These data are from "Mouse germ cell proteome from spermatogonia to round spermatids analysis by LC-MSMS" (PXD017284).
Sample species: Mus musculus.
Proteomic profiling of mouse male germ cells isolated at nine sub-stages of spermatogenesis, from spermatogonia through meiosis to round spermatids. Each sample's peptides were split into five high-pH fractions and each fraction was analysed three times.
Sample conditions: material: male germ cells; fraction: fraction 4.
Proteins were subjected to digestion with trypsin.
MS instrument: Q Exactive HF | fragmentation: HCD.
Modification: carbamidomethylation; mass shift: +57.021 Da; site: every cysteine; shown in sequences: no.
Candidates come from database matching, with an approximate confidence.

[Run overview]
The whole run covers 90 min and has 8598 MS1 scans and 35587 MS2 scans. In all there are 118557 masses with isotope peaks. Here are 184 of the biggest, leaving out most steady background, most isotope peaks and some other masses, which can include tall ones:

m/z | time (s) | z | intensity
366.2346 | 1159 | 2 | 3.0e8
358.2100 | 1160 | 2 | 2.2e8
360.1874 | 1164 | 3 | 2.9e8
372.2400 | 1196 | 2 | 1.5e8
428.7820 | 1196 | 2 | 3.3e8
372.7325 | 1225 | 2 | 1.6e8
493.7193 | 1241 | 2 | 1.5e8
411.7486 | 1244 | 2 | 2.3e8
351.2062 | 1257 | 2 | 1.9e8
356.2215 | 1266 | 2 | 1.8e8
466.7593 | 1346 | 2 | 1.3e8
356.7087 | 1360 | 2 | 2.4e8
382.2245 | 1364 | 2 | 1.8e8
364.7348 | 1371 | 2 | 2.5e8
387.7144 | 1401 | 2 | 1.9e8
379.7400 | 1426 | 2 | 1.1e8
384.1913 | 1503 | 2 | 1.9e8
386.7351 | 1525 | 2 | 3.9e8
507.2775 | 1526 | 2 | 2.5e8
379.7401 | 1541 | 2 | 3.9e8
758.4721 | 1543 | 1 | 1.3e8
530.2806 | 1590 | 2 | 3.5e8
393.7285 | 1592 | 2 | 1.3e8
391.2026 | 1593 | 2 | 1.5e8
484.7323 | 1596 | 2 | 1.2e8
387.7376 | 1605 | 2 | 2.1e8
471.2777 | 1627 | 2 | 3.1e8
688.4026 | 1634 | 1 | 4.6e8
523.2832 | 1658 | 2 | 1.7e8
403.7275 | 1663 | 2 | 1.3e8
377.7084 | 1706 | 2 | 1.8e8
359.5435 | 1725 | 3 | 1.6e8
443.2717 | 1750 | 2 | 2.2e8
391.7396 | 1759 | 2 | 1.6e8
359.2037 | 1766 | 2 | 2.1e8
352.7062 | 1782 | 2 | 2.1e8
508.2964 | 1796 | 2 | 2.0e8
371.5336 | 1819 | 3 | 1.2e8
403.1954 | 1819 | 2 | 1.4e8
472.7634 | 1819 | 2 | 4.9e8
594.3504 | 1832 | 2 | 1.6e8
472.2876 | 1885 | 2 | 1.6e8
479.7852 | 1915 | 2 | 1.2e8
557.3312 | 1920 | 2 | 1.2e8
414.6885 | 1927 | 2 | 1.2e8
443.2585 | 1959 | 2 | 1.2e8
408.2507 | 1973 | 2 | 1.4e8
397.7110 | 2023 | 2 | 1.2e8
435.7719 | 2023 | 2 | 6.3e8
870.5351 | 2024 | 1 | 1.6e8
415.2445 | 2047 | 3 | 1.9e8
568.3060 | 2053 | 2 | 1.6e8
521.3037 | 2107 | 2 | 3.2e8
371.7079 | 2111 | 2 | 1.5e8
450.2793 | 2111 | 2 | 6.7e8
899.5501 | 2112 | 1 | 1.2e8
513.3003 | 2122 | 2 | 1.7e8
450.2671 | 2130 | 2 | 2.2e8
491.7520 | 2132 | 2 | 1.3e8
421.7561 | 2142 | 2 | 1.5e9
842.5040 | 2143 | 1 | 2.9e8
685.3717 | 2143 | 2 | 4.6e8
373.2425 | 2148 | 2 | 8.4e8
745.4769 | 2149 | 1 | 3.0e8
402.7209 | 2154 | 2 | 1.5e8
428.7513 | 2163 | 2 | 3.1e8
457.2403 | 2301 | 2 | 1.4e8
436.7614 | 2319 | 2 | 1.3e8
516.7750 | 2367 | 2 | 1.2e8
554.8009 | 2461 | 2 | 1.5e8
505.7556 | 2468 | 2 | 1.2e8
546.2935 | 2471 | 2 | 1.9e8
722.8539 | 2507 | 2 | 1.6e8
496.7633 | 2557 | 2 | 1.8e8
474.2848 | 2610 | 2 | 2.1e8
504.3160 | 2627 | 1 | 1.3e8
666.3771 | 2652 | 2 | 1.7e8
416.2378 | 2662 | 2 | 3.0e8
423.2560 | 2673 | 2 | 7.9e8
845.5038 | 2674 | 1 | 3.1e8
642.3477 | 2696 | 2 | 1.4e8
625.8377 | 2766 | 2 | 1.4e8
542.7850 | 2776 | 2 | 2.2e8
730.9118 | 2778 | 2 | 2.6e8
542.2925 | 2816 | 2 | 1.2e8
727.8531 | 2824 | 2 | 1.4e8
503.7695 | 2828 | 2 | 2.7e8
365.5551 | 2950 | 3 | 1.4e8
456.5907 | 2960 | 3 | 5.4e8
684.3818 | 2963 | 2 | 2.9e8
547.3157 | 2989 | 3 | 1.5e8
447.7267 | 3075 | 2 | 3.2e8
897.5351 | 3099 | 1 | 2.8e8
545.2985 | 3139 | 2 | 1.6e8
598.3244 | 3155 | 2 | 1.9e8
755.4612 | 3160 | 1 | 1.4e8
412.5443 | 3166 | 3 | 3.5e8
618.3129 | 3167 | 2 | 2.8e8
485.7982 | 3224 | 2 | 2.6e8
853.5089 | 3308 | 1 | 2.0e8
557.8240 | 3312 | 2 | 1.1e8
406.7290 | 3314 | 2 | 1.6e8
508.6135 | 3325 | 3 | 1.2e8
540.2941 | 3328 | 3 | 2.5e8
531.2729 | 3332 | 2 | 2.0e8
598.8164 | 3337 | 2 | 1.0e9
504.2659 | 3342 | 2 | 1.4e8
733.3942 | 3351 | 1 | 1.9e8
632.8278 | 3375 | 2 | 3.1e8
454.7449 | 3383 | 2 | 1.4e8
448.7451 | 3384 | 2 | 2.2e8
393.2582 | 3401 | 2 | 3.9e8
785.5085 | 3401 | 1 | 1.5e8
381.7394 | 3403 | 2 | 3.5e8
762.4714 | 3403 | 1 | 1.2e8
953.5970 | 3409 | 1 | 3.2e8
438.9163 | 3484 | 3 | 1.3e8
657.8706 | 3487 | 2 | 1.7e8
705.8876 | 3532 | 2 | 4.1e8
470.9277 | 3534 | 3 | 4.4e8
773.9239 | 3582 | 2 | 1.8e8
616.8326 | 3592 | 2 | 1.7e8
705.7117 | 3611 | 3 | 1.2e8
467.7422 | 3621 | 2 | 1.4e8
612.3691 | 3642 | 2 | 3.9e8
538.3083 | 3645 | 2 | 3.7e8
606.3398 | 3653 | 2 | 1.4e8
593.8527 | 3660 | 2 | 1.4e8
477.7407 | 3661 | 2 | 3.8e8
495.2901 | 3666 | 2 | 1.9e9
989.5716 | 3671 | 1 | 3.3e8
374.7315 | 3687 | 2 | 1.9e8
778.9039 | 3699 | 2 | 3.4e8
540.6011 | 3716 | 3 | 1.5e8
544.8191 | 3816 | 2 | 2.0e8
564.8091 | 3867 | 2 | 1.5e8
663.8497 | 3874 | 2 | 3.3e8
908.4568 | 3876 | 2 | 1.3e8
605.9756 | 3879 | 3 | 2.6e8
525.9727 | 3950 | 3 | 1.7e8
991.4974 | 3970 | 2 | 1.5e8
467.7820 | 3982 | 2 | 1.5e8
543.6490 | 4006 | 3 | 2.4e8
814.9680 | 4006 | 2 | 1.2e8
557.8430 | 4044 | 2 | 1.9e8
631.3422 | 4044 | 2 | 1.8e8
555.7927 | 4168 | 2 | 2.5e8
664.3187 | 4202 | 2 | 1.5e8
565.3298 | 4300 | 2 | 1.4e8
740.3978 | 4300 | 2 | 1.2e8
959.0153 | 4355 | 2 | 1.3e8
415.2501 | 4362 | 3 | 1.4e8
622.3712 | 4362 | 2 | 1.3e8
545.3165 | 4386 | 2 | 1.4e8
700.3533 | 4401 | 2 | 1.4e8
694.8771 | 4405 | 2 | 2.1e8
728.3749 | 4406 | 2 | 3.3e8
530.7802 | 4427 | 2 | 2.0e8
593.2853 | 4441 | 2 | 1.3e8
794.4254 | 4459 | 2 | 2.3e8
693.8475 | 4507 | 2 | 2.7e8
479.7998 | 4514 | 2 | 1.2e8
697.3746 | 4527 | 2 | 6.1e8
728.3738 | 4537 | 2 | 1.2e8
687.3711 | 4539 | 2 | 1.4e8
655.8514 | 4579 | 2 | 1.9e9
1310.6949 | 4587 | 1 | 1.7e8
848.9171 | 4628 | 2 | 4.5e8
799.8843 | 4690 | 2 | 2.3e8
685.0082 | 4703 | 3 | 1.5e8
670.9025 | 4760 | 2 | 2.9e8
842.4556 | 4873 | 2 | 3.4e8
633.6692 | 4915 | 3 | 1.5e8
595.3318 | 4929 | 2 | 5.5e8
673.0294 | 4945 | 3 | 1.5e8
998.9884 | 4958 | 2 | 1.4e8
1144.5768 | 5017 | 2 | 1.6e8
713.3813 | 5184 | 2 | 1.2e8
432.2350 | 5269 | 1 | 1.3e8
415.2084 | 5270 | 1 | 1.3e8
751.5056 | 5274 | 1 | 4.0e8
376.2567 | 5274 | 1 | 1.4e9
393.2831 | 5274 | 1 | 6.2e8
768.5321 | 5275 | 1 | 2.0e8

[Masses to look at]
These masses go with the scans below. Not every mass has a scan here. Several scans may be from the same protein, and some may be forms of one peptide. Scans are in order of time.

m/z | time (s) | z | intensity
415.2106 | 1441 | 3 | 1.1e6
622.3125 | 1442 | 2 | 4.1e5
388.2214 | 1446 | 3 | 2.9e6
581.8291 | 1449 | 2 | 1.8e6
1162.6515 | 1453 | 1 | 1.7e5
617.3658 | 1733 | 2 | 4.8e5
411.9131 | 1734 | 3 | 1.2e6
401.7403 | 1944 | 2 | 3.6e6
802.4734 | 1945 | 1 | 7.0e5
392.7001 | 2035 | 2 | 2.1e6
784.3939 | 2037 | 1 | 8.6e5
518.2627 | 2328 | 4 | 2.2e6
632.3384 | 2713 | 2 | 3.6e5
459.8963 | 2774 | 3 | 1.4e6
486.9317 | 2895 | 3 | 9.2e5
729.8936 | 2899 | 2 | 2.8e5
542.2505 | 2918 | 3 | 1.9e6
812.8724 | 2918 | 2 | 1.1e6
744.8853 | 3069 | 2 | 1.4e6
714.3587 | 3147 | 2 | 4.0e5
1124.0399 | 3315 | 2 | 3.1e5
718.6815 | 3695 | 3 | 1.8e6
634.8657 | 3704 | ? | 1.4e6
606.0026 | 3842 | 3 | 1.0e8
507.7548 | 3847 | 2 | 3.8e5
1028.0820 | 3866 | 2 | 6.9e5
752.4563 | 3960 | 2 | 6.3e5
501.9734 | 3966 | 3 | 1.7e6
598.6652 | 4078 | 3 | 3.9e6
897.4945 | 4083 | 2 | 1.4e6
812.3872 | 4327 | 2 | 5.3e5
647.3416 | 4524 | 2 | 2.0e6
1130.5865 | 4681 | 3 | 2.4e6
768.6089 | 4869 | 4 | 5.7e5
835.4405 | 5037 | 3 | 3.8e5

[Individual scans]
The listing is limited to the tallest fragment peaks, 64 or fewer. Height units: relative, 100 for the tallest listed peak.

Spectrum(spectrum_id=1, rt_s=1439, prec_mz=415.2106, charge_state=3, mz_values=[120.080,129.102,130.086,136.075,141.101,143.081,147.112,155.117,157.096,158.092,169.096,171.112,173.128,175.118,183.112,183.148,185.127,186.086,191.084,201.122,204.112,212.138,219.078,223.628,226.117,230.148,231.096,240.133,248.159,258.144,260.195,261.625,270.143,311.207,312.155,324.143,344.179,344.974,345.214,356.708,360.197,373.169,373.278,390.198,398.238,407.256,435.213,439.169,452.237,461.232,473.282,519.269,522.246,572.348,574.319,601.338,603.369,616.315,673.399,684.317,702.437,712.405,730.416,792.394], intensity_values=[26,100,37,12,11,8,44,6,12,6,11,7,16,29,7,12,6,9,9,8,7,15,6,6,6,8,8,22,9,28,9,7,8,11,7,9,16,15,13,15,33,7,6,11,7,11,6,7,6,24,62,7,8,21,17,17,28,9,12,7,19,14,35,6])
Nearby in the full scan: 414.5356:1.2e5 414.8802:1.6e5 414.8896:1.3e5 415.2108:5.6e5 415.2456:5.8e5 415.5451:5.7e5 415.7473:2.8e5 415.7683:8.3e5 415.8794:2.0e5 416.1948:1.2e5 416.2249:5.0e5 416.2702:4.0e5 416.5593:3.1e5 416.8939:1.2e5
Suggested sequence: KWHSMLANEK [firm, 99%]
What each peak is:
| m/z | ion |
|---|---|
| 147.112 | y1 |
| 390.198 | y3 |
| 461.232 | y4 |
| 574.319 | y5 |
| 792.394 | y7 |
| 158.092 | b2++ |
| 452.237 | b3 |
| 270.143 | b4++ |
| 129.102 | y1-H2O |
| 130.086 | y1-NH3 |
| 258.144 | y2-H2O |
| 373.169 | y3-NH3 |
| 344.179 | y6-H2O++ |
| 435.213 | b3-NH3 |
| 522.246 | b4-NH3 |
| 261.625 | b4-NH3++ |
Probably co-isolated: VGTVLGQR (2+, m/z 415.25): b2 157.096, y1 175.118, y3 360.197, y4 473.282, y5 572.348, y6 673.399, y7 730.416

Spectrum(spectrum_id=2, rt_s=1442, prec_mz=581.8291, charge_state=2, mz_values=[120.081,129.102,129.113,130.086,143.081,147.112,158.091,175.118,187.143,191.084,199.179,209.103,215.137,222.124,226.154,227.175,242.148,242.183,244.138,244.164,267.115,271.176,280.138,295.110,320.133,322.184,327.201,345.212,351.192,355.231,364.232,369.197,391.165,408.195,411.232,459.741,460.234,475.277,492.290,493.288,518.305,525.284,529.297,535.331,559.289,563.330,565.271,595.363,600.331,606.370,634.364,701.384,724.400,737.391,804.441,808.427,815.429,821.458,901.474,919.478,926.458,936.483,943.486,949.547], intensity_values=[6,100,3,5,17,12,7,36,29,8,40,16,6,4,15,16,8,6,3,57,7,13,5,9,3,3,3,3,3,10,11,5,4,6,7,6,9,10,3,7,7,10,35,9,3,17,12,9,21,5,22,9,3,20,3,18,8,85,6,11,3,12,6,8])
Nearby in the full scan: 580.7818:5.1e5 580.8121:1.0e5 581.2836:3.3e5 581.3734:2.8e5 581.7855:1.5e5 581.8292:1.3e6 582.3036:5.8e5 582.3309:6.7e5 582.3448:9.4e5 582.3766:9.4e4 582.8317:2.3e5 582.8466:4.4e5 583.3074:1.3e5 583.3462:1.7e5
Suggested sequence: LLQAHAPSTPK [firm, 99%]
What each peak is:
| m/z | ion |
|---|---|
| 147.112 | y1 |
| 244.164 | y2 |
| 345.212 | y3 |
| 529.297 | y5 |
| 600.331 | y6 |
| 737.391 | y7 |
| 369.197 | y7++ |
| 808.427 | y8 |
| 936.483 | y9 |
| 525.284 | y10++ |
| 227.175 | b2 |
| 355.231 | b3 |
| 563.330 | b5 |
| 634.364 | b6 |
| 129.102 | y1-H2O |
| 130.086 | y1-NH3 |
| 226.154 | y2-H2O |
| 327.201 | y3-H2O |
| 459.741 | y9-H2O++ |
| 460.234 | y9-NH3++ |
| 901.474 | b9-H2O |
| 199.179 | a2 |
| 535.331 | a5 |
| 606.370 | a6 |
| 280.138 | internal AHA |
| 408.195 | internal QAHA |

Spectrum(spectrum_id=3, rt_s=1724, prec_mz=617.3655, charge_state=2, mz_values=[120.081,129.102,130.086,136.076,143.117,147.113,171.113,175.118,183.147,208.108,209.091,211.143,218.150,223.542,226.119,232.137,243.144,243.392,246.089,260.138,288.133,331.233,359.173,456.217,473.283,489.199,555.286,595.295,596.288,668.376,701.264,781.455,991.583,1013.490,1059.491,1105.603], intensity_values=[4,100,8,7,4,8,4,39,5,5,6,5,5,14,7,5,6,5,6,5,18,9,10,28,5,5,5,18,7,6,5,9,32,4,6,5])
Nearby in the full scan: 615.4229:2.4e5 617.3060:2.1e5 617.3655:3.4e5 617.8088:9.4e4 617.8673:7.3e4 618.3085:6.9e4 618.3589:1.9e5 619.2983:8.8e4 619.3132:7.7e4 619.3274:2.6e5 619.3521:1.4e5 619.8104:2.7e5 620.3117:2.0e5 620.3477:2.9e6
Suggested sequence: KNPILLVHGDK [firm, 99%]
What each peak is:
| m/z | ion |
|---|---|
| 147.113 | y1 |
| 456.217 | y4 |
| 555.286 | y5 |
| 668.376 | y6 |
| 781.455 | y7 |
| 991.583 | y9 |
| 243.144 | b2 |
| 129.102 | y1-H2O |
| 130.086 | y1-NH3 |
| 226.119 | b2-NH3 |

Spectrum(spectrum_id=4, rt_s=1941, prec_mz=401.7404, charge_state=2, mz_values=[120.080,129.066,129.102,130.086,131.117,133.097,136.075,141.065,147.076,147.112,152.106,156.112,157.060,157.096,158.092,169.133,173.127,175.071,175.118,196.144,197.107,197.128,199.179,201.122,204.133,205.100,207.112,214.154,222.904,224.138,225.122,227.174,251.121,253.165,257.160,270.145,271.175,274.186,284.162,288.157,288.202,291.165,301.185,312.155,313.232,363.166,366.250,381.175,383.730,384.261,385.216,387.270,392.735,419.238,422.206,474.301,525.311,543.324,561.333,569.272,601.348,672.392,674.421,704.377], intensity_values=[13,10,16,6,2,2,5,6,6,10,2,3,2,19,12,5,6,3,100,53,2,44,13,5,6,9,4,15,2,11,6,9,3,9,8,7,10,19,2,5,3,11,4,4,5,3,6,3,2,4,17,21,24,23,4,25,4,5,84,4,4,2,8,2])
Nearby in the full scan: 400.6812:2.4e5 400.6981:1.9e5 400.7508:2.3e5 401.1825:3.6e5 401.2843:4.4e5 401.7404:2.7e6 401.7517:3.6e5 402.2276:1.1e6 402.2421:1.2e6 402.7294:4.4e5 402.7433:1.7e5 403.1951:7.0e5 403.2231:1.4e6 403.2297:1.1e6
Suggested sequence: QLSSLVR [good, 85%]; or QISSLVR [speculative, 10%]
What each peak is (top candidate):
| m/z | ion |
|---|---|
| 175.118 | y1 |
| 274.186 | y2 |
| 387.270 | y3 |
| 474.301 | y4 |
| 561.333 | y5 |
| 674.421 | y6 |
| 158.092 | y1-NH3 |
| 257.160 | y2-NH3 |
| 543.324 | y5-H2O |
| 224.138 | b2-H2O |
| 225.122 | b2-NH3 |
| 312.155 | b3-NH3 |
| 214.154 | a2 |
| 301.185 | a3 |
| 392.735 | precursor-H2O++ |
| 147.076 | internal SS-CO |
| 157.060 | internal SS-H2O |
| 173.127 | internal LS-CO |
| 175.071 | internal SS |
| 201.122 | internal LS |
| 270.145 | internal LSS-H2O |
| 288.157 | internal LSS |

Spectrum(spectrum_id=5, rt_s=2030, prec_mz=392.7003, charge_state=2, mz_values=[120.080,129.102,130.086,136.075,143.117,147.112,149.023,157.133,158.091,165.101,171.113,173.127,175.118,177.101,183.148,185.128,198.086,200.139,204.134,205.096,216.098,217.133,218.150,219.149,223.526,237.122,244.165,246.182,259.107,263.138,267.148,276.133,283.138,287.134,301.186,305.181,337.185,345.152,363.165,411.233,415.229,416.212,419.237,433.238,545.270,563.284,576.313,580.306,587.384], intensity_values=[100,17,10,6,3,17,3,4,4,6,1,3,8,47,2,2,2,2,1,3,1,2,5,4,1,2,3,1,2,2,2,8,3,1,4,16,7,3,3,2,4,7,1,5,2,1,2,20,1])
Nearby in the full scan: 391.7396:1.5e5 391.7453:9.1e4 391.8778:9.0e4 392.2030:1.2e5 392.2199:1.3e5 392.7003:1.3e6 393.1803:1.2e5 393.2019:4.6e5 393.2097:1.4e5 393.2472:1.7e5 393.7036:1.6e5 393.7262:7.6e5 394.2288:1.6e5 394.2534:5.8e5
Suggested sequence: GFFQSAK [firm, 98%]
What each peak is:
| m/z | ion |
|---|---|
| 147.112 | y1 |
| 218.150 | y2 |
| 305.181 | y3 |
| 433.238 | y4 |
| 580.306 | y5 |
| 205.096 | b2 |
| 129.102 | y1-H2O |
| 130.086 | y1-NH3 |
| 200.139 | y2-H2O |
| 415.229 | y4-H2O |
| 416.212 | y4-NH3 |
| 563.284 | y5-NH3 |
| 177.101 | a2 |
| 198.086 | internal QS-H2O |
| 216.098 | internal QS |
| 276.133 | internal FQ |
| 287.134 | internal QSA |
| 345.152 | internal FQS-H2O |
| 363.165 | internal FQS |
| 120.080 | imm(F) |

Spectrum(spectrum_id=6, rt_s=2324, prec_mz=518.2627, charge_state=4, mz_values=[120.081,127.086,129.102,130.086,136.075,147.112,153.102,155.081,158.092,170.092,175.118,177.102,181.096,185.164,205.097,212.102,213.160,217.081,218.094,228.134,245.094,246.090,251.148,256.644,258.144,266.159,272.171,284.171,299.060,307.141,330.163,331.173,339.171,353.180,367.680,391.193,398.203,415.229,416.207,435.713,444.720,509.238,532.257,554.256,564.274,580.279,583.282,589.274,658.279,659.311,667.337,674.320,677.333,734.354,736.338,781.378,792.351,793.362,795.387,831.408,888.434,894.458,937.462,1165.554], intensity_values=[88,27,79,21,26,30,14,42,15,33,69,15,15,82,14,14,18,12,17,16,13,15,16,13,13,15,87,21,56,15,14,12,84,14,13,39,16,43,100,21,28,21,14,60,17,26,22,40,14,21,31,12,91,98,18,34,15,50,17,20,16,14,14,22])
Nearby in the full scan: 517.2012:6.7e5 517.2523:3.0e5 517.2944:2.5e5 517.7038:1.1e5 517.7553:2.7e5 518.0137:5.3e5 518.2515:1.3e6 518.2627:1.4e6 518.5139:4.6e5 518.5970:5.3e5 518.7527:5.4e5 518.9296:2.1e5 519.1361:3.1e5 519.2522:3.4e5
Suggested sequence: LVQPSELHPMACTHALHK as its M+1 isotope [good, 90%]
What each peak is:
| m/z | ion |
|---|---|
| 147.112 | y1 |
| 284.171 | y2 |
| 937.462 | y8 |
| 1165.554 | y10 |
| 583.282 | y10++ |
| 213.160 | b2 |
| 129.102 | y1-H2O |
| 130.086 | y1-NH3 |
| 266.159 | y2-H2O |
| 185.164 | a2 |

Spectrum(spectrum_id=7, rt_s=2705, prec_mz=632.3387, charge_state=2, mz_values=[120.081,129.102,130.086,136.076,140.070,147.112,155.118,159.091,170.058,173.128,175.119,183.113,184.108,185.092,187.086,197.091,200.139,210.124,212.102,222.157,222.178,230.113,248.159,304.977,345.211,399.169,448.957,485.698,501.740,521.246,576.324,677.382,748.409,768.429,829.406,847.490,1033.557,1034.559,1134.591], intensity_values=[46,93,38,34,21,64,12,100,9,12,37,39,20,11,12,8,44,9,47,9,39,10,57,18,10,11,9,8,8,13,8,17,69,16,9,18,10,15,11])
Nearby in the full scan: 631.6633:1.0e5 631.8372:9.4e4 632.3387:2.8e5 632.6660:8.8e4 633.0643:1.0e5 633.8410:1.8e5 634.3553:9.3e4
Suggested sequence: QTWVATNTLTK as its M+1 isotope [firm, 99%]
What each peak is:
| m/z | ion |
|---|---|
| 147.112 | y1 |
| 248.159 | y2 |
| 576.324 | y5 |
| 677.382 | y6 |
| 748.409 | y7 |
| 847.490 | y8 |
| 1033.557 | y9 |
| 230.113 | b2 |
| 129.102 | y1-H2O |
| 130.086 | y1-NH3 |
| 212.102 | b2-H2O |
| 399.169 | b3-NH3 |
| 159.091 | imm(W) |
| 1034.559 | y9 iso1 |

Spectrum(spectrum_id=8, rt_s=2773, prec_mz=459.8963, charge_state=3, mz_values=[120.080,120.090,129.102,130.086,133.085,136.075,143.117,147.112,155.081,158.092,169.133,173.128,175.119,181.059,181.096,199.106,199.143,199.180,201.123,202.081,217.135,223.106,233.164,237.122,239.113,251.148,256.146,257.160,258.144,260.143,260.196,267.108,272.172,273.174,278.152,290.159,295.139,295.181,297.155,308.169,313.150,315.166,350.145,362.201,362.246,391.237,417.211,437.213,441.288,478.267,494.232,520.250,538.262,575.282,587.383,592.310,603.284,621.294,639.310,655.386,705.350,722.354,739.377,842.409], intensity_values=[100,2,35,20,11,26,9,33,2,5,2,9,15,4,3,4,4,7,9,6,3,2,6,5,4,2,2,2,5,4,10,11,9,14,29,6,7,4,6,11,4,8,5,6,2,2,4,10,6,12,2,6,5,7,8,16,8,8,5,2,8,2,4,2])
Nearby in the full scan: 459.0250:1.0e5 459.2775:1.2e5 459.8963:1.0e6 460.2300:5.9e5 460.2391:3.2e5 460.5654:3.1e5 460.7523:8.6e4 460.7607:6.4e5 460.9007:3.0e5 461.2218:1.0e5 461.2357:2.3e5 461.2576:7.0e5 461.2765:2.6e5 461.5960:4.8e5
Suggested sequence: GIHETTFNSIMK [firm, 99%]
What each peak is:
| m/z | ion |
|---|---|
| 147.112 | y1 |
| 278.152 | y2 |
| 391.237 | y3 |
| 478.267 | y4 |
| 592.310 | y5 |
| 739.377 | y6 |
| 308.169 | b3 |
| 437.213 | b4 |
| 538.262 | b5 |
| 639.310 | b6 |
| 494.232 | b9++ |
| 129.102 | y1-H2O |
| 130.086 | y1-NH3 |
| 260.143 | y2-H2O |
| 575.282 | y5-NH3 |
| 722.354 | y6-NH3 |
| 290.159 | b3-H2O |
| 520.250 | b5-H2O |
| 621.294 | b6-H2O |
| 143.117 | a2 |
| 173.128 | internal SI-CO |
| 201.123 | internal SI |
| 202.081 | internal NS |
| 239.113 | internal HE-CO |
| 251.148 | internal IH |
| 267.108 | internal HE |
| 297.155 | internal NSI-H2O |
| 315.166 | internal NSI |
| 120.080 | imm(F) |

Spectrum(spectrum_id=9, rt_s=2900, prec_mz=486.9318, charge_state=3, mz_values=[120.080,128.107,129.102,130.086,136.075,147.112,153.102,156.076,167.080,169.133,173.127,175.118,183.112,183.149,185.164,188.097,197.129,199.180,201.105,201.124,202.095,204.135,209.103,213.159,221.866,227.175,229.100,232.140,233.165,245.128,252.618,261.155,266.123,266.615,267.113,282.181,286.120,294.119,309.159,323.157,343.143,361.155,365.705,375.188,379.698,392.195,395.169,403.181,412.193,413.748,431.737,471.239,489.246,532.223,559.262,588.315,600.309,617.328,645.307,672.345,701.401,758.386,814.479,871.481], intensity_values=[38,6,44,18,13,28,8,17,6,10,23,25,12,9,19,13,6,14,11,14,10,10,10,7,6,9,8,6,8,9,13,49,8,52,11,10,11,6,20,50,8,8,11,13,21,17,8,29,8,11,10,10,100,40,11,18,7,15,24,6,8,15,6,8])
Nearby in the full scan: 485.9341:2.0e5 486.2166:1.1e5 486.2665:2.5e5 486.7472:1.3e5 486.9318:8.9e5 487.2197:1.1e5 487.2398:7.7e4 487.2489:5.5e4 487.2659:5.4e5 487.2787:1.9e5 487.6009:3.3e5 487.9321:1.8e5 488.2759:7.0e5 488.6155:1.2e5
Suggested sequence: HAGHELLLVPMGGK [firm, 99%]
What each peak is:
| m/z | ion |
|---|---|
| 147.112 | y1 |
| 204.135 | y2 |
| 261.155 | y3 |
| 392.195 | y4 |
| 489.246 | y5 |
| 245.128 | y5++ |
| 588.315 | y6 |
| 701.401 | y7 |
| 814.479 | y8 |
| 209.103 | b2 |
| 266.123 | b3 |
| 403.181 | b4 |
| 202.095 | b4++ |
| 532.223 | b5 |
| 266.615 | b5++ |
| 645.307 | b6 |
| 323.157 | b6++ |
| 758.386 | b7 |
| 379.698 | b7++ |
| 871.481 | b8 |
| 129.102 | y1-H2O |
| 130.086 | y1-NH3 |
| 617.328 | y12-NH3++ |
| 375.188 | a4 |
| 169.133 | internal VP-CO |
| 185.164 | internal LV-CO |
| 197.129 | internal VP |
| 199.180 | internal LL-CO |
| 201.105 | internal PM-CO |
| 213.159 | internal LV |
| 227.175 | internal LL |
| 229.100 | internal PM |
| 286.120 | internal PMG |
| 343.143 | internal PMGG |
| 395.169 | internal AGHE |

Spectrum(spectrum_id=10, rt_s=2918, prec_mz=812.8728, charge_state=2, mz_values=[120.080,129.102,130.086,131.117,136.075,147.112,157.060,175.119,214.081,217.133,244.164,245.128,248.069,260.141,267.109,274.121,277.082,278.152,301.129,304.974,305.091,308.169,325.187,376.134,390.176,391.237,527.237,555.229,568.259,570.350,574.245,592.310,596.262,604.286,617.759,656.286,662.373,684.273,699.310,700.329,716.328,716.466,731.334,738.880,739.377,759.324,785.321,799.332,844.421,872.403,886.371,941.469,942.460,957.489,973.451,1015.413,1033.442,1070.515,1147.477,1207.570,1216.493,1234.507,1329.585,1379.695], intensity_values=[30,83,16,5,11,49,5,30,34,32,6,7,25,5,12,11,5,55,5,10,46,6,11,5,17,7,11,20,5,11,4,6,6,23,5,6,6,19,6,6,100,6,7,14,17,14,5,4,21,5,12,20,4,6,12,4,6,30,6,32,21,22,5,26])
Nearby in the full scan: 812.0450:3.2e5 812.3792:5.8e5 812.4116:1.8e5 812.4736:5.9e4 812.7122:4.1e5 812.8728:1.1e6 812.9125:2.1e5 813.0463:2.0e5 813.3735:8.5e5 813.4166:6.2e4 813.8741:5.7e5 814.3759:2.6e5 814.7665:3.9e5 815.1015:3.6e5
Compared with scan 8, the neutral mass is about 247.06 Da heavier. Shared peaks include that scan's y1, y2, y3, y5 and y6. Moved by the same mass, divided by the ion's charge: that scan's b3 to 555.229 (b5 here), b4 to 684.273 (b6 here), b5 to 785.321 (b7 here), b6 to 886.371 (b8 here), b9++ to 617.759 (b11++ here).
Suggested sequence: SCGIHETTFNSIMK [firm, 99%]
What each peak is:
| m/z | ion |
|---|---|
| 147.112 | y1 |
| 278.152 | y2 |
| 391.237 | y3 |
| 592.310 | y5 |
| 739.377 | y6 |
| 941.469 | y8 |
| 1070.515 | y9 |
| 1207.570 | y10 |
| 604.286 | y10++ |
| 248.069 | b2 |
| 305.091 | b3 |
| 555.229 | b5 |
| 684.273 | b6 |
| 785.321 | b7 |
| 886.371 | b8 |
| 1033.442 | b9 |
| 1147.477 | b10 |
| 574.245 | b10++ |
| 1234.507 | b11 |
| 617.759 | b11++ |
| 129.102 | y1-H2O |
| 130.086 | y1-NH3 |
| 260.141 | y2-H2O |
| 1216.493 | b11-H2O |
| 1329.585 | b12-H2O |
| 527.237 | a5 |
| 267.109 | internal HE |
| 308.169 | internal GIH |
| 120.080 | imm(F) |

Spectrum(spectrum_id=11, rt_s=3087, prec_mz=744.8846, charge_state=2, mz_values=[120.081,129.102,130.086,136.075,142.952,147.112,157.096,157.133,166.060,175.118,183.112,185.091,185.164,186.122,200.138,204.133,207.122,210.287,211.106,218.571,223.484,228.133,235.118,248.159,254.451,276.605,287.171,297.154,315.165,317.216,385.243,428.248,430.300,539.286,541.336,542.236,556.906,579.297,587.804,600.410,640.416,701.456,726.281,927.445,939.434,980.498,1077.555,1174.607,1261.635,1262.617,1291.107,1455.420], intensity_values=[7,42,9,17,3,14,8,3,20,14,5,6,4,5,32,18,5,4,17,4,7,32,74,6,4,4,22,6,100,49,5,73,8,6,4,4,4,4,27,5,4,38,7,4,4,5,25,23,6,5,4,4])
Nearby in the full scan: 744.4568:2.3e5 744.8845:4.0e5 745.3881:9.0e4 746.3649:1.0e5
Suggested sequence: NLSPPSVSSQMITK [good, 90%]
What each peak is:
| m/z | ion |
|---|---|
| 147.112 | y1 |
| 248.159 | y2 |
| 980.498 | y9 |
| 1077.555 | y10 |
| 539.286 | y10++ |
| 1174.607 | y11 |
| 587.804 | y11++ |
| 1261.635 | y12 |
| 228.133 | b2 |
| 315.165 | b3 |
| 129.102 | y1-H2O |
| 130.086 | y1-NH3 |
| 579.297 | y11-NH3++ |
| 211.106 | b2-NH3 |
| 297.154 | b3-H2O |
| 200.138 | a2 |
| 287.171 | a3 |
| 157.096 | internal SP-CO |
| 185.091 | internal SP |

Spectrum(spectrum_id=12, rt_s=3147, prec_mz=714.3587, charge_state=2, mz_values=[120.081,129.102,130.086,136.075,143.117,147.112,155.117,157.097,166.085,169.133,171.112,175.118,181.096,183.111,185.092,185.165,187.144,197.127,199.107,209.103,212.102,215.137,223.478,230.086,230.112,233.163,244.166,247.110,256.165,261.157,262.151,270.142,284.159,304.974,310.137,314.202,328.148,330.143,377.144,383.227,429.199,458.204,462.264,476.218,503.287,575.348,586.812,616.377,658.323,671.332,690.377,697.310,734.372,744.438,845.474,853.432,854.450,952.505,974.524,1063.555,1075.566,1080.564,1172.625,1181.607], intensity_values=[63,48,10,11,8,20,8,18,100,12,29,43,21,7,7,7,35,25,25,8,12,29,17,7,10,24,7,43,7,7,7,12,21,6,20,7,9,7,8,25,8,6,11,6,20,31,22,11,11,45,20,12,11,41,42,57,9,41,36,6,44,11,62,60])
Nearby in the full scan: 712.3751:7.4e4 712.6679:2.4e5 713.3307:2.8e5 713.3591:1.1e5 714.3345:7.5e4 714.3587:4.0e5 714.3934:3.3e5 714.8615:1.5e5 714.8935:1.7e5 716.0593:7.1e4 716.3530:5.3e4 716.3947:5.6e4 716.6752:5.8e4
Suggested sequence: VM[+15.9949]TQVYDLSISR [firm, 99%]
What each peak is:
| m/z | ion |
|---|---|
| 175.118 | y1 |
| 262.151 | y2 |
| 462.264 | y4 |
| 575.348 | y5 |
| 690.377 | y6 |
| 853.432 | y7 |
| 952.505 | y8 |
| 1080.564 | y9 |
| 1181.607 | y10 |
| 247.110 | b2 |
| 476.218 | b4 |
| 183.111 | b2-CH4SO |
| 284.159 | b3-CH4SO |
| 330.143 | b3-H2O |
| 458.204 | b4-H2O |
| 377.144 | internal M[+15.9949]TQ |
| 136.075 | imm(Y) |
Probably co-isolated: VGVPTETGALTLNR (2+, m/z 714.39): b2 157.097, b3 256.165, y5 616.377, y8 845.474, y9 974.524, y10 1075.566, y11 1172.625

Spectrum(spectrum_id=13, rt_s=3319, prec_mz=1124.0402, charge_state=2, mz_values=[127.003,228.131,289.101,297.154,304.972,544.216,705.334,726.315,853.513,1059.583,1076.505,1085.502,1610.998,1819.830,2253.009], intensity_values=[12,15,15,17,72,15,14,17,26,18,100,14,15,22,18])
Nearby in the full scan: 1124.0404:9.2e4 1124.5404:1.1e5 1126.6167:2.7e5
Suggested sequence: QVSLPSCQASLPSCQASALSR [tentative, 60%]
What each peak is:
| m/z | ion |
|---|---|
| 1076.505 | y10 |
| 1819.830 | y17 |
| 228.131 | b2 |
| 297.154 | b3-H2O |
| 544.216 | internal PSCQA |

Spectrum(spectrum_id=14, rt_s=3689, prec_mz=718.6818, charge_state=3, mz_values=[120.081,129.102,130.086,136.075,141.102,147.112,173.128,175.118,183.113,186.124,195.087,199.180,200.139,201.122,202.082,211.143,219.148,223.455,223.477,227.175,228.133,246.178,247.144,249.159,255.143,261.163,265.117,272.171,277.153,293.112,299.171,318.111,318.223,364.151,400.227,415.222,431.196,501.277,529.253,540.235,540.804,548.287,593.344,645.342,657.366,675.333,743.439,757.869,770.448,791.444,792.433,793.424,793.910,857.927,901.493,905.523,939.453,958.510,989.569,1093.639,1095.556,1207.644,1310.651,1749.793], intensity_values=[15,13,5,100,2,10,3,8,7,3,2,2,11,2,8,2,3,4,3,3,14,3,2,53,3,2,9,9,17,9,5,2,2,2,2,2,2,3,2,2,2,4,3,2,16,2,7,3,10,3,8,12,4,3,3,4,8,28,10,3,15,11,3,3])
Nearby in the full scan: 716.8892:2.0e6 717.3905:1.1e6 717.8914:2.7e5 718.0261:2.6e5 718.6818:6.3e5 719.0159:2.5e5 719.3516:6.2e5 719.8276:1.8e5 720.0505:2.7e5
Suggested sequence: YLYEAGFSQHGMIGVTQPR [firm, 99%]
What each peak is:
| m/z | ion |
|---|---|
| 175.118 | y1 |
| 272.171 | y2 |
| 400.227 | y3 |
| 501.277 | y4 |
| 657.366 | y6 |
| 770.448 | y7 |
| 901.493 | y8 |
| 958.510 | y9 |
| 1095.556 | y10 |
| 548.287 | y10++ |
| 1310.651 | y12 |
| 757.869 | y14++ |
| 857.927 | y16++ |
| 939.453 | y17++ |
| 277.153 | b2 |
| 255.143 | y2-NH3 |
| 249.159 | a2 |
| 173.128 | internal VT-CO |
| 183.113 | internal VT-H2O |
| 195.087 | internal HG |
| 201.122 | internal VT |
| 265.117 | internal YE-CO |
| 293.112 | internal YE |
| 364.151 | internal YEA |
| 120.081 | imm(F) |
| 136.075 | imm(Y) |

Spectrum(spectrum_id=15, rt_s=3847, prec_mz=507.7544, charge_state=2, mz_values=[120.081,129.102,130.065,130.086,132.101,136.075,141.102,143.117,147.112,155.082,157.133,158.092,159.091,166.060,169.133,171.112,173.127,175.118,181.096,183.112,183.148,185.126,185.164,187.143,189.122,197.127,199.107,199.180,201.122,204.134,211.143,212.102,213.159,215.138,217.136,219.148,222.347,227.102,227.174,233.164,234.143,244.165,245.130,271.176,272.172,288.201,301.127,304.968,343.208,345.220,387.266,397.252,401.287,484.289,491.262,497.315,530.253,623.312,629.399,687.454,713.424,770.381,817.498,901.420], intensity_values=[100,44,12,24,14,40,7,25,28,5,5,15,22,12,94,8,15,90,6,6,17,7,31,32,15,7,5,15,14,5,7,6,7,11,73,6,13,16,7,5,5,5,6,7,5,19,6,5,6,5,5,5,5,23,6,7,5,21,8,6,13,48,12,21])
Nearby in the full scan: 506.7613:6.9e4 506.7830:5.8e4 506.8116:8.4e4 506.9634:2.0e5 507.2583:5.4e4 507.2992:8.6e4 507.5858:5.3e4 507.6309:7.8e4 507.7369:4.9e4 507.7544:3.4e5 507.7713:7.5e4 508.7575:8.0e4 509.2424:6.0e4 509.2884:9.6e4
Suggested sequence: IMFDYGLR [firm, 99%]
What each peak is:
| m/z | ion |
|---|---|
| 175.118 | y1 |
| 288.201 | y2 |
| 345.220 | y3 |
| 623.312 | y5 |
| 770.381 | y6 |
| 901.420 | y7 |
| 245.130 | b2 |
| 158.092 | y1-NH3 |
| 271.176 | y2-NH3 |
| 491.262 | y4-NH3 |
| 217.136 | a2 |
| 143.117 | internal GL-CO |
| 171.112 | internal GL |
| 120.081 | imm(F) |
| 136.075 | imm(Y) |

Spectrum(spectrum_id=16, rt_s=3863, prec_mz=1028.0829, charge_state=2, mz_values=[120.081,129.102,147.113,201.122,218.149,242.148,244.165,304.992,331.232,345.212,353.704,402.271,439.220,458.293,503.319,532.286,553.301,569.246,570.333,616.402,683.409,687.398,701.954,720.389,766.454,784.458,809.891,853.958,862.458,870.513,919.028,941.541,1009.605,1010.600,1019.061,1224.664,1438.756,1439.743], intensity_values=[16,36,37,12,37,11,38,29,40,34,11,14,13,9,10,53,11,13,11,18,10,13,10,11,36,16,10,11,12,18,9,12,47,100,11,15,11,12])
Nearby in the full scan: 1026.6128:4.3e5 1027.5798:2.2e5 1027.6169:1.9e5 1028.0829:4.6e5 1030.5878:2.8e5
Suggested sequence: EVFRPLKPAGEVDLTALAK as its M+1 isotope [firm, 99%]
What each peak is:
| m/z | ion |
|---|---|
| 147.113 | y1 |
| 218.149 | y2 |
| 331.232 | y3 |
| 402.271 | y4 |
| 503.319 | y5 |
| 616.402 | y6 |
| 532.286 | b4 |
| 870.513 | b7 |
| 1224.664 | b11 |
| 1438.756 | b13 |
| 862.458 | b16++ |
| 919.028 | b17++ |
| 129.102 | y1-H2O |
| 941.541 | y9-H2O |
| 853.958 | b16-NH3++ |
| 201.122 | a2 |
| 1019.061 | precursor-NH3++ |
| 120.081 | imm(F) |

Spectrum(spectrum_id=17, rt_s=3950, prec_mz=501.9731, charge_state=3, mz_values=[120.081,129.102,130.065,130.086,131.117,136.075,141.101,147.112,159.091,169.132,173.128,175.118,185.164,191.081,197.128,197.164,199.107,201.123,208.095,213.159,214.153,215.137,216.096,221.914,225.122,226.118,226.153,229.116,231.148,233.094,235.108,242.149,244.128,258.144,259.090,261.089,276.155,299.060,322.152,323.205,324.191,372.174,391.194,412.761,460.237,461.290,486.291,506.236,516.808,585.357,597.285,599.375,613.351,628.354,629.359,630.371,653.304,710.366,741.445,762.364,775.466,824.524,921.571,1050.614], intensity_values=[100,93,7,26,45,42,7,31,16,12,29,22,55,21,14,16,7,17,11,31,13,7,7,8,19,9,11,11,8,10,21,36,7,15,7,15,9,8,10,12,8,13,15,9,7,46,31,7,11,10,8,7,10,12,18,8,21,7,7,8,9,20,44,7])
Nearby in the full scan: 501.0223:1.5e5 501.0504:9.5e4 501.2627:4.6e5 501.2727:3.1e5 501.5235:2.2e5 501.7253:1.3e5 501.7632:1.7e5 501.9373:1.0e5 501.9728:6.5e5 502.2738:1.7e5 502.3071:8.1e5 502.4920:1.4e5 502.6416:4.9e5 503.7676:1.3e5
Suggested sequence: LQLVEPPKLPLEK [firm, 99%]
What each peak is:
| m/z | ion |
|---|---|
| 147.112 | y1 |
| 276.155 | y2 |
| 486.291 | y4 |
| 599.375 | y5 |
| 824.524 | y7 |
| 412.761 | y7++ |
| 921.571 | y8 |
| 461.290 | y8++ |
| 1050.614 | y9 |
| 242.149 | b2 |
| 129.102 | y1-H2O |
| 130.086 | y1-NH3 |
| 258.144 | y2-H2O |
| 516.808 | y9-H2O++ |
| 225.122 | b2-NH3 |
| 214.153 | a2 |
| 323.205 | internal PPK |

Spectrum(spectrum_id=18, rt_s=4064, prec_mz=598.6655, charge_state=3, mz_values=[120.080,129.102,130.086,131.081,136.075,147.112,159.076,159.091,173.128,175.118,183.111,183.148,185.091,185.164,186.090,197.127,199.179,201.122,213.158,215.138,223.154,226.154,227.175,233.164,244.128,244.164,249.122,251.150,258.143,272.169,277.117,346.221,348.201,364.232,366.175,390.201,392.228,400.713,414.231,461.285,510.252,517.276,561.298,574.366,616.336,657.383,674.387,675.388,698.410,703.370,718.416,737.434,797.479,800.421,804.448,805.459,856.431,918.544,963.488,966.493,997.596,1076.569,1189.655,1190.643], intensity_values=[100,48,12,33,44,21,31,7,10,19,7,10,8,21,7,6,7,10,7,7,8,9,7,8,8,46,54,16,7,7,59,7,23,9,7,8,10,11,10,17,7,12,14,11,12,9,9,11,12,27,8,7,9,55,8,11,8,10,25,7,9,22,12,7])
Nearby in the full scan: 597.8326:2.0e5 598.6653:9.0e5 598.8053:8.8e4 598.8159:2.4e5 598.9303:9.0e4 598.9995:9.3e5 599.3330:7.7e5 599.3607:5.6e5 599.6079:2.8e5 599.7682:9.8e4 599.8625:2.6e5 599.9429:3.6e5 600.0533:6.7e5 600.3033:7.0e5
Suggested sequence: SAVPLHLIYPSVENVR [firm, 99%]
What each peak is:
| m/z | ion |
|---|---|
| 175.118 | y1 |
| 517.276 | y4 |
| 616.336 | y5 |
| 703.370 | y6 |
| 800.421 | y7 |
| 400.713 | y7++ |
| 963.488 | y8 |
| 1076.569 | y9 |
| 1189.655 | y10 |
| 159.076 | b2 |
| 258.143 | b3 |
| 718.416 | b7 |
| 131.081 | a2 |
| 348.201 | internal PLH |
| 364.232 | internal LHL |
| 461.285 | internal PLHL |
| 574.366 | internal PLHLI |
| 737.434 | internal PLHLIY |
| 136.075 | imm(Y) |

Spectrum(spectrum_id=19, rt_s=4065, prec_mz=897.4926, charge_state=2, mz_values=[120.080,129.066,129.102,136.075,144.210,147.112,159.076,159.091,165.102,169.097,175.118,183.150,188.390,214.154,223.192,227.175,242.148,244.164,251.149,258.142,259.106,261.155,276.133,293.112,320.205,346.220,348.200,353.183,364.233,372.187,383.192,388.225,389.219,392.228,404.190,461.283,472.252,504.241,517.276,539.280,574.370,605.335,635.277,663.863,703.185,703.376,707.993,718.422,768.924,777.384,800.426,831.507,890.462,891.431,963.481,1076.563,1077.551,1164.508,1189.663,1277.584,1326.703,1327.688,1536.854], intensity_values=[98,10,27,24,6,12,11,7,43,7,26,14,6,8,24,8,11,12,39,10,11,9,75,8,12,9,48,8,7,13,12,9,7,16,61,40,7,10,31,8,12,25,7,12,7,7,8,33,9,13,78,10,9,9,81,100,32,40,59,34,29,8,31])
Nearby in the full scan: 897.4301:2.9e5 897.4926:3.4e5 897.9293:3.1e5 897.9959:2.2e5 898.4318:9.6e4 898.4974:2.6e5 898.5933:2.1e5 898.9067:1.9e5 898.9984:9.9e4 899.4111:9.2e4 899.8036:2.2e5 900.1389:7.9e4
The same neutral mass as scan 18, in a different charge state and at about the same time. Shared peaks include that scan's b7, y1, y4, y6, y7, y8, y9 and y10.
Suggested sequence: SAVPLHLIYPSVENVR [firm, 99%]
What each peak is:
| m/z | ion |
|---|---|
| 175.118 | y1 |
| 388.225 | y3 |
| 517.276 | y4 |
| 703.376 | y6 |
| 800.426 | y7 |
| 963.481 | y8 |
| 1076.563 | y9 |
| 1189.663 | y10 |
| 1326.703 | y11 |
| 663.863 | y11++ |
| 1536.854 | y13 |
| 768.924 | y13++ |
| 159.076 | b2 |
| 258.142 | b3 |
| 605.335 | b6 |
| 718.422 | b7 |
| 831.507 | b8 |
| 227.175 | internal LI |
| 251.149 | internal LH |
| 348.200 | internal PLH |
| 364.233 | internal LHL |
| 461.283 | internal PLHL |
| 574.370 | internal PLHLI |
| 136.075 | imm(Y) |

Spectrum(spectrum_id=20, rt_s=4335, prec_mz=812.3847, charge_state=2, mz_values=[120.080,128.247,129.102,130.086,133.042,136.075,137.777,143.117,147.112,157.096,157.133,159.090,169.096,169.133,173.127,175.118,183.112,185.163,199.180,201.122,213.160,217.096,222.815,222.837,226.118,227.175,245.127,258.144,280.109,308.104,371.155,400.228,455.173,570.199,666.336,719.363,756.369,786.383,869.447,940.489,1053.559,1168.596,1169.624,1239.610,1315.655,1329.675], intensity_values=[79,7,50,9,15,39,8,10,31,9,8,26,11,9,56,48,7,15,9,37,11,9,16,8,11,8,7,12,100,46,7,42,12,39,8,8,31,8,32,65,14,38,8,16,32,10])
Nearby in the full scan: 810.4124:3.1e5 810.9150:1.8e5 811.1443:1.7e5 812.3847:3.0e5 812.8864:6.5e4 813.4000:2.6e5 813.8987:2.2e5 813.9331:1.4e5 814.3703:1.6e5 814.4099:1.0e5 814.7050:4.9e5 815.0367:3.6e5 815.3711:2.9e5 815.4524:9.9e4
Suggested sequence: unknown

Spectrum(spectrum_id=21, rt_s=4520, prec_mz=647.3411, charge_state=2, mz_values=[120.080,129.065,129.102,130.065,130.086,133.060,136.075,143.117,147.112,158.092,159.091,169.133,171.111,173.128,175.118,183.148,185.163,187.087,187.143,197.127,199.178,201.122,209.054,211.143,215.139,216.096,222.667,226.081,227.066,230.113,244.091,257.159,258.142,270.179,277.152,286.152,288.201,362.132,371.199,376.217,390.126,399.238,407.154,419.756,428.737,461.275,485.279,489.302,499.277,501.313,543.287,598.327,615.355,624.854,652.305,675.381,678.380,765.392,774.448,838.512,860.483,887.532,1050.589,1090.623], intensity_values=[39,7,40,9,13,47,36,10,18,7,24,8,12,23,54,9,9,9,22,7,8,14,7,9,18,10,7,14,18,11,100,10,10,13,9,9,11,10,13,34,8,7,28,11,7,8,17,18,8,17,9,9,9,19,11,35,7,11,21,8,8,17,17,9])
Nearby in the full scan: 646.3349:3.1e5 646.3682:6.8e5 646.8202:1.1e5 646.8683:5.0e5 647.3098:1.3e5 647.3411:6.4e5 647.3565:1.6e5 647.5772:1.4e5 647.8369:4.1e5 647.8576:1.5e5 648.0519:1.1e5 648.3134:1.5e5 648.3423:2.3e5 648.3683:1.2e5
Suggested sequence: DQYLVWLTQK [firm, 99%]
What each peak is:
| m/z | ion |
|---|---|
| 147.112 | y1 |
| 376.217 | y3 |
| 489.302 | y4 |
| 675.381 | y5 |
| 774.448 | y6 |
| 887.532 | y7 |
| 1050.589 | y8 |
| 244.091 | b2 |
| 407.154 | b3 |
| 129.102 | y1-H2O |
| 130.086 | y1-NH3 |
| 257.159 | y2-H2O |
| 258.142 | y2-NH3 |
| 226.081 | b2-H2O |
| 227.066 | b2-NH3 |
| 390.126 | b3-NH3 |
| 216.096 | a2 |
| 399.238 | internal LVW |
| 136.075 | imm(Y) |
| 159.091 | imm(W) |

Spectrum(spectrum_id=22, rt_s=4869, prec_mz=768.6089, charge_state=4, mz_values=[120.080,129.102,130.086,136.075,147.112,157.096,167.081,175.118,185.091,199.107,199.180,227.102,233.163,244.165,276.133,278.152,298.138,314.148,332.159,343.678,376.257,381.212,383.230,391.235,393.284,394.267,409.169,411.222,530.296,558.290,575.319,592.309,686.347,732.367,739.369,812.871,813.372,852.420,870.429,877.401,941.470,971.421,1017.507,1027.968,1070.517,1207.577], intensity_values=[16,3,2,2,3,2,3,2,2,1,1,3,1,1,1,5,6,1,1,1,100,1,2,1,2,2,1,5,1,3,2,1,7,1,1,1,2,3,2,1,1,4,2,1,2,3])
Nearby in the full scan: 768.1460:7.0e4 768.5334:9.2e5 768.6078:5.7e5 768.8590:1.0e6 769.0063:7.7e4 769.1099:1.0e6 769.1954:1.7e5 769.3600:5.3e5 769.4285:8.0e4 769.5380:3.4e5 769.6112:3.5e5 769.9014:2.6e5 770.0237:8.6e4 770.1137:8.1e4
Against scan 10, the neutral mass is about 1446.68 Da heavier. The peaks in common include that scan's y1, y2, y3, y5, y6, y8, y9 and y10.
Suggested sequence: PEALFQPSFLGMESCGIHETTFNSIMK [firm, 99%]
What each peak is:
| m/z | ion |
|---|---|
| 147.112 | y1 |
| 278.152 | y2 |
| 391.235 | y3 |
| 592.309 | y5 |
| 739.369 | y6 |
| 941.470 | y8 |
| 1070.517 | y9 |
| 1207.577 | y10 |
| 812.871 | y14++ |
| 877.401 | y15++ |
| 971.421 | y17++ |
| 1027.968 | y18++ |
| 227.102 | b2 |
| 298.138 | b3 |
| 411.222 | b4 |
| 558.290 | b5 |
| 686.347 | b6 |
| 870.429 | b8 |
| 1017.507 | b9 |
| 129.102 | y1-H2O |
| 130.086 | y1-NH3 |
| 852.420 | b8-H2O |
| 199.107 | a2 |
| 383.230 | a4 |
| 530.296 | a5 |
| 314.148 | internal PSF-H2O |
| 332.159 | internal PSF |
| 120.080 | imm(F) |
| 813.372 | y14++ iso1 |

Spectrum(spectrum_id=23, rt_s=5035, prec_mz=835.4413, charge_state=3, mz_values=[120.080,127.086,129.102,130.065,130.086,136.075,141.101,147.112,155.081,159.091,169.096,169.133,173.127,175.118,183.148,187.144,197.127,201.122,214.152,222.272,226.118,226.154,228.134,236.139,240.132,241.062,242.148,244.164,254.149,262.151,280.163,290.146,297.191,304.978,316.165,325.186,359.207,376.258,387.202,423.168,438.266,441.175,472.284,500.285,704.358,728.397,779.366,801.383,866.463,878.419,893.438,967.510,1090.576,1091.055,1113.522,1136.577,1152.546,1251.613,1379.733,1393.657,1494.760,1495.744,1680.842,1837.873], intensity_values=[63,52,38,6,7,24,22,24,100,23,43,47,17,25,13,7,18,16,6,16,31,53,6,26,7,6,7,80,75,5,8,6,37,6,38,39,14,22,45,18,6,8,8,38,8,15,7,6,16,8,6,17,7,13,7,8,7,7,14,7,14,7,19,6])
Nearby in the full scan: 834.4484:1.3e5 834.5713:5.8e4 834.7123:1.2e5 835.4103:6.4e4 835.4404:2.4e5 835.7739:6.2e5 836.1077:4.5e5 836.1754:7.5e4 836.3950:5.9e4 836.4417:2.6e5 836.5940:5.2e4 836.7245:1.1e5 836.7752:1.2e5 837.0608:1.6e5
Suggested sequence: GPVAPAFALWDGELLTHSGLEVPK [good, 90%]
What each peak is:
| m/z | ion |
|---|---|
| 147.112 | y1 |
| 244.164 | y2 |
| 472.284 | y4 |
| 866.463 | y8 |
| 967.510 | y9 |
| 1379.733 | y13 |
| 1494.760 | y14 |
| 1680.842 | y15 |
| 1090.576 | y20++ |
| 155.081 | b2 |
| 254.149 | b3 |
| 325.186 | b4 |
| 129.102 | y1-H2O |
| 130.086 | y1-NH3 |
| 236.139 | b3-H2O |
| 127.086 | a2 |
| 226.154 | a3 |
| 297.191 | a4 |
| 141.101 | internal AP-CO |
| 169.096 | internal AP |
| 169.133 | internal PV-CO |
| 197.127 | internal PV |
| 240.132 | internal APA |
| 290.146 | internal AFA |
| 316.165 | internal PAF |
| 387.202 | internal APAF |
| 500.285 | internal PAFAL |
| 120.080 | imm(F) |
| 159.091 | imm(W) |

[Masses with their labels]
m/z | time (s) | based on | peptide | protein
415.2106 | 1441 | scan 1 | KWHSMLANEK | Spryd4
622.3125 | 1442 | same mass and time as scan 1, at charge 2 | KWHSMLANEK | Spryd4
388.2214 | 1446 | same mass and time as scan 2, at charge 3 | LLQAHAPSTPK | Tdp1
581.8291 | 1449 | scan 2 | LLQAHAPSTPK | Tdp1
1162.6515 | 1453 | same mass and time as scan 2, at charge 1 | LLQAHAPSTPK | Tdp1
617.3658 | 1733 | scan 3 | KNPILLVHGDK | Tdp1
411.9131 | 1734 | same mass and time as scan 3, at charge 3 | KNPILLVHGDK | Tdp1
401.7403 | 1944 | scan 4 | QLSSLVR | Rabgap1 (or a close relative)
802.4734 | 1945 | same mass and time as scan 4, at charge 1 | QLSSLVR | Rabgap1 (or a close relative)
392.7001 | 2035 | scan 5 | GFFQSAK | Med20
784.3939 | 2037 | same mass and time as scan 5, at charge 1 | GFFQSAK | Med20
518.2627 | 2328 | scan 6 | LVQPSELHPMACTHALHK as its M+1 isotope | Rnf214
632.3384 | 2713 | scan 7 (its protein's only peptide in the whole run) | QTWVATNTLTK as its M+1 isotope | Zswim8 (rests on one peptide)
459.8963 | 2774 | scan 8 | GIHETTFNSIMK | Actg1 (or a close relative)
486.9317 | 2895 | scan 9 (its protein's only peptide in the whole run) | HAGHELLLVPMGGK | Noa1 (rests on one peptide)
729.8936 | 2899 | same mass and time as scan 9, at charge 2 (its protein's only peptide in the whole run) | HAGHELLLVPMGGK | Noa1 (rests on one peptide)
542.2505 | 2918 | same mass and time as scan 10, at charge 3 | SCGIHETTFNSIMK | Actg1 (or a close relative)
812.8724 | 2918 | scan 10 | SCGIHETTFNSIMK | Actg1 (or a close relative)
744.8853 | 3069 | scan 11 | NLSPPSVSSQMITK | Rnf214
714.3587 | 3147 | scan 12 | VM[+15.9949]TQVYDLSISR | Pasd1
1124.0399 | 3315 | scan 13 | QVSLPSCQASLPSCQASALSR (uncertain) | Pasd1, if the peptide is right
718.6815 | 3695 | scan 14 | YLYEAGFSQHGMIGVTQPR | Dhx40
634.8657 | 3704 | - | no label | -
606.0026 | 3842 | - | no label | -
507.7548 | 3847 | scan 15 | IMFDYGLR | Rabgap1
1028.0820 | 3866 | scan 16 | EVFRPLKPAGEVDLTALAK as its M+1 isotope | a variant or close relative of Map4k4
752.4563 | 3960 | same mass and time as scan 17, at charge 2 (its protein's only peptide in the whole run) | LQLVEPPKLPLEK | Foxr1 (rests on one peptide)
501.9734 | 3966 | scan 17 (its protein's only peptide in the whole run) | LQLVEPPKLPLEK | Foxr1 (rests on one peptide)
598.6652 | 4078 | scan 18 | SAVPLHLIYPSVENVR | Tdp1
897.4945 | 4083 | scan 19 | SAVPLHLIYPSVENVR | Tdp1
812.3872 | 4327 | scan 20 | no label | -
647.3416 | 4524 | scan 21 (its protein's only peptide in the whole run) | DQYLVWLTQK | Pik3r2 (rests on one peptide)
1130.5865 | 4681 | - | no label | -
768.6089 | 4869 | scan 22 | PEALFQPSFLGMESCGIHETTFNSIMK | Actg1 (or a close relative)
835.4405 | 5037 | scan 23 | GPVAPAFALWDGELLTHSGLEVPK | Spryd4

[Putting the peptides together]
- Scans 1 and 23: 2 peptides of SPRY domain-containing protein 4 (Spryd4, Q91WK1). These scans cover residues 130-139 and 182-205 of its 207 residues.
- Scans 2, 3, 18 and 19: 3 peptides of Tyrosyl-DNA phosphodiesterase 1 (Tdp1, Q8BJ37). These scans cover residues 222-232, 379-389 and 434-449 of its 609 residues.
- Scans 4 and 15: 2 peptides of Rab GTPase-activating protein 1 (Rabgap1, A2AWA9). These scans cover residues 553-559 and 669-676 of its 1064 residues. 1 of the peptides could also come from a close relative.
- Scans 6 and 11: 2 peptides of RING finger protein 214 (Rnf214, Q8BFU3). These scans cover residues 46-59 and 629-646 of its 668 residues.
- Scans 8, 10 and 22: 3 peptides of Actin, cytoplasmic 2 (Actg1, P63260). These scans cover residues 258-284 of its 375 residues. Each could also come from a close relative.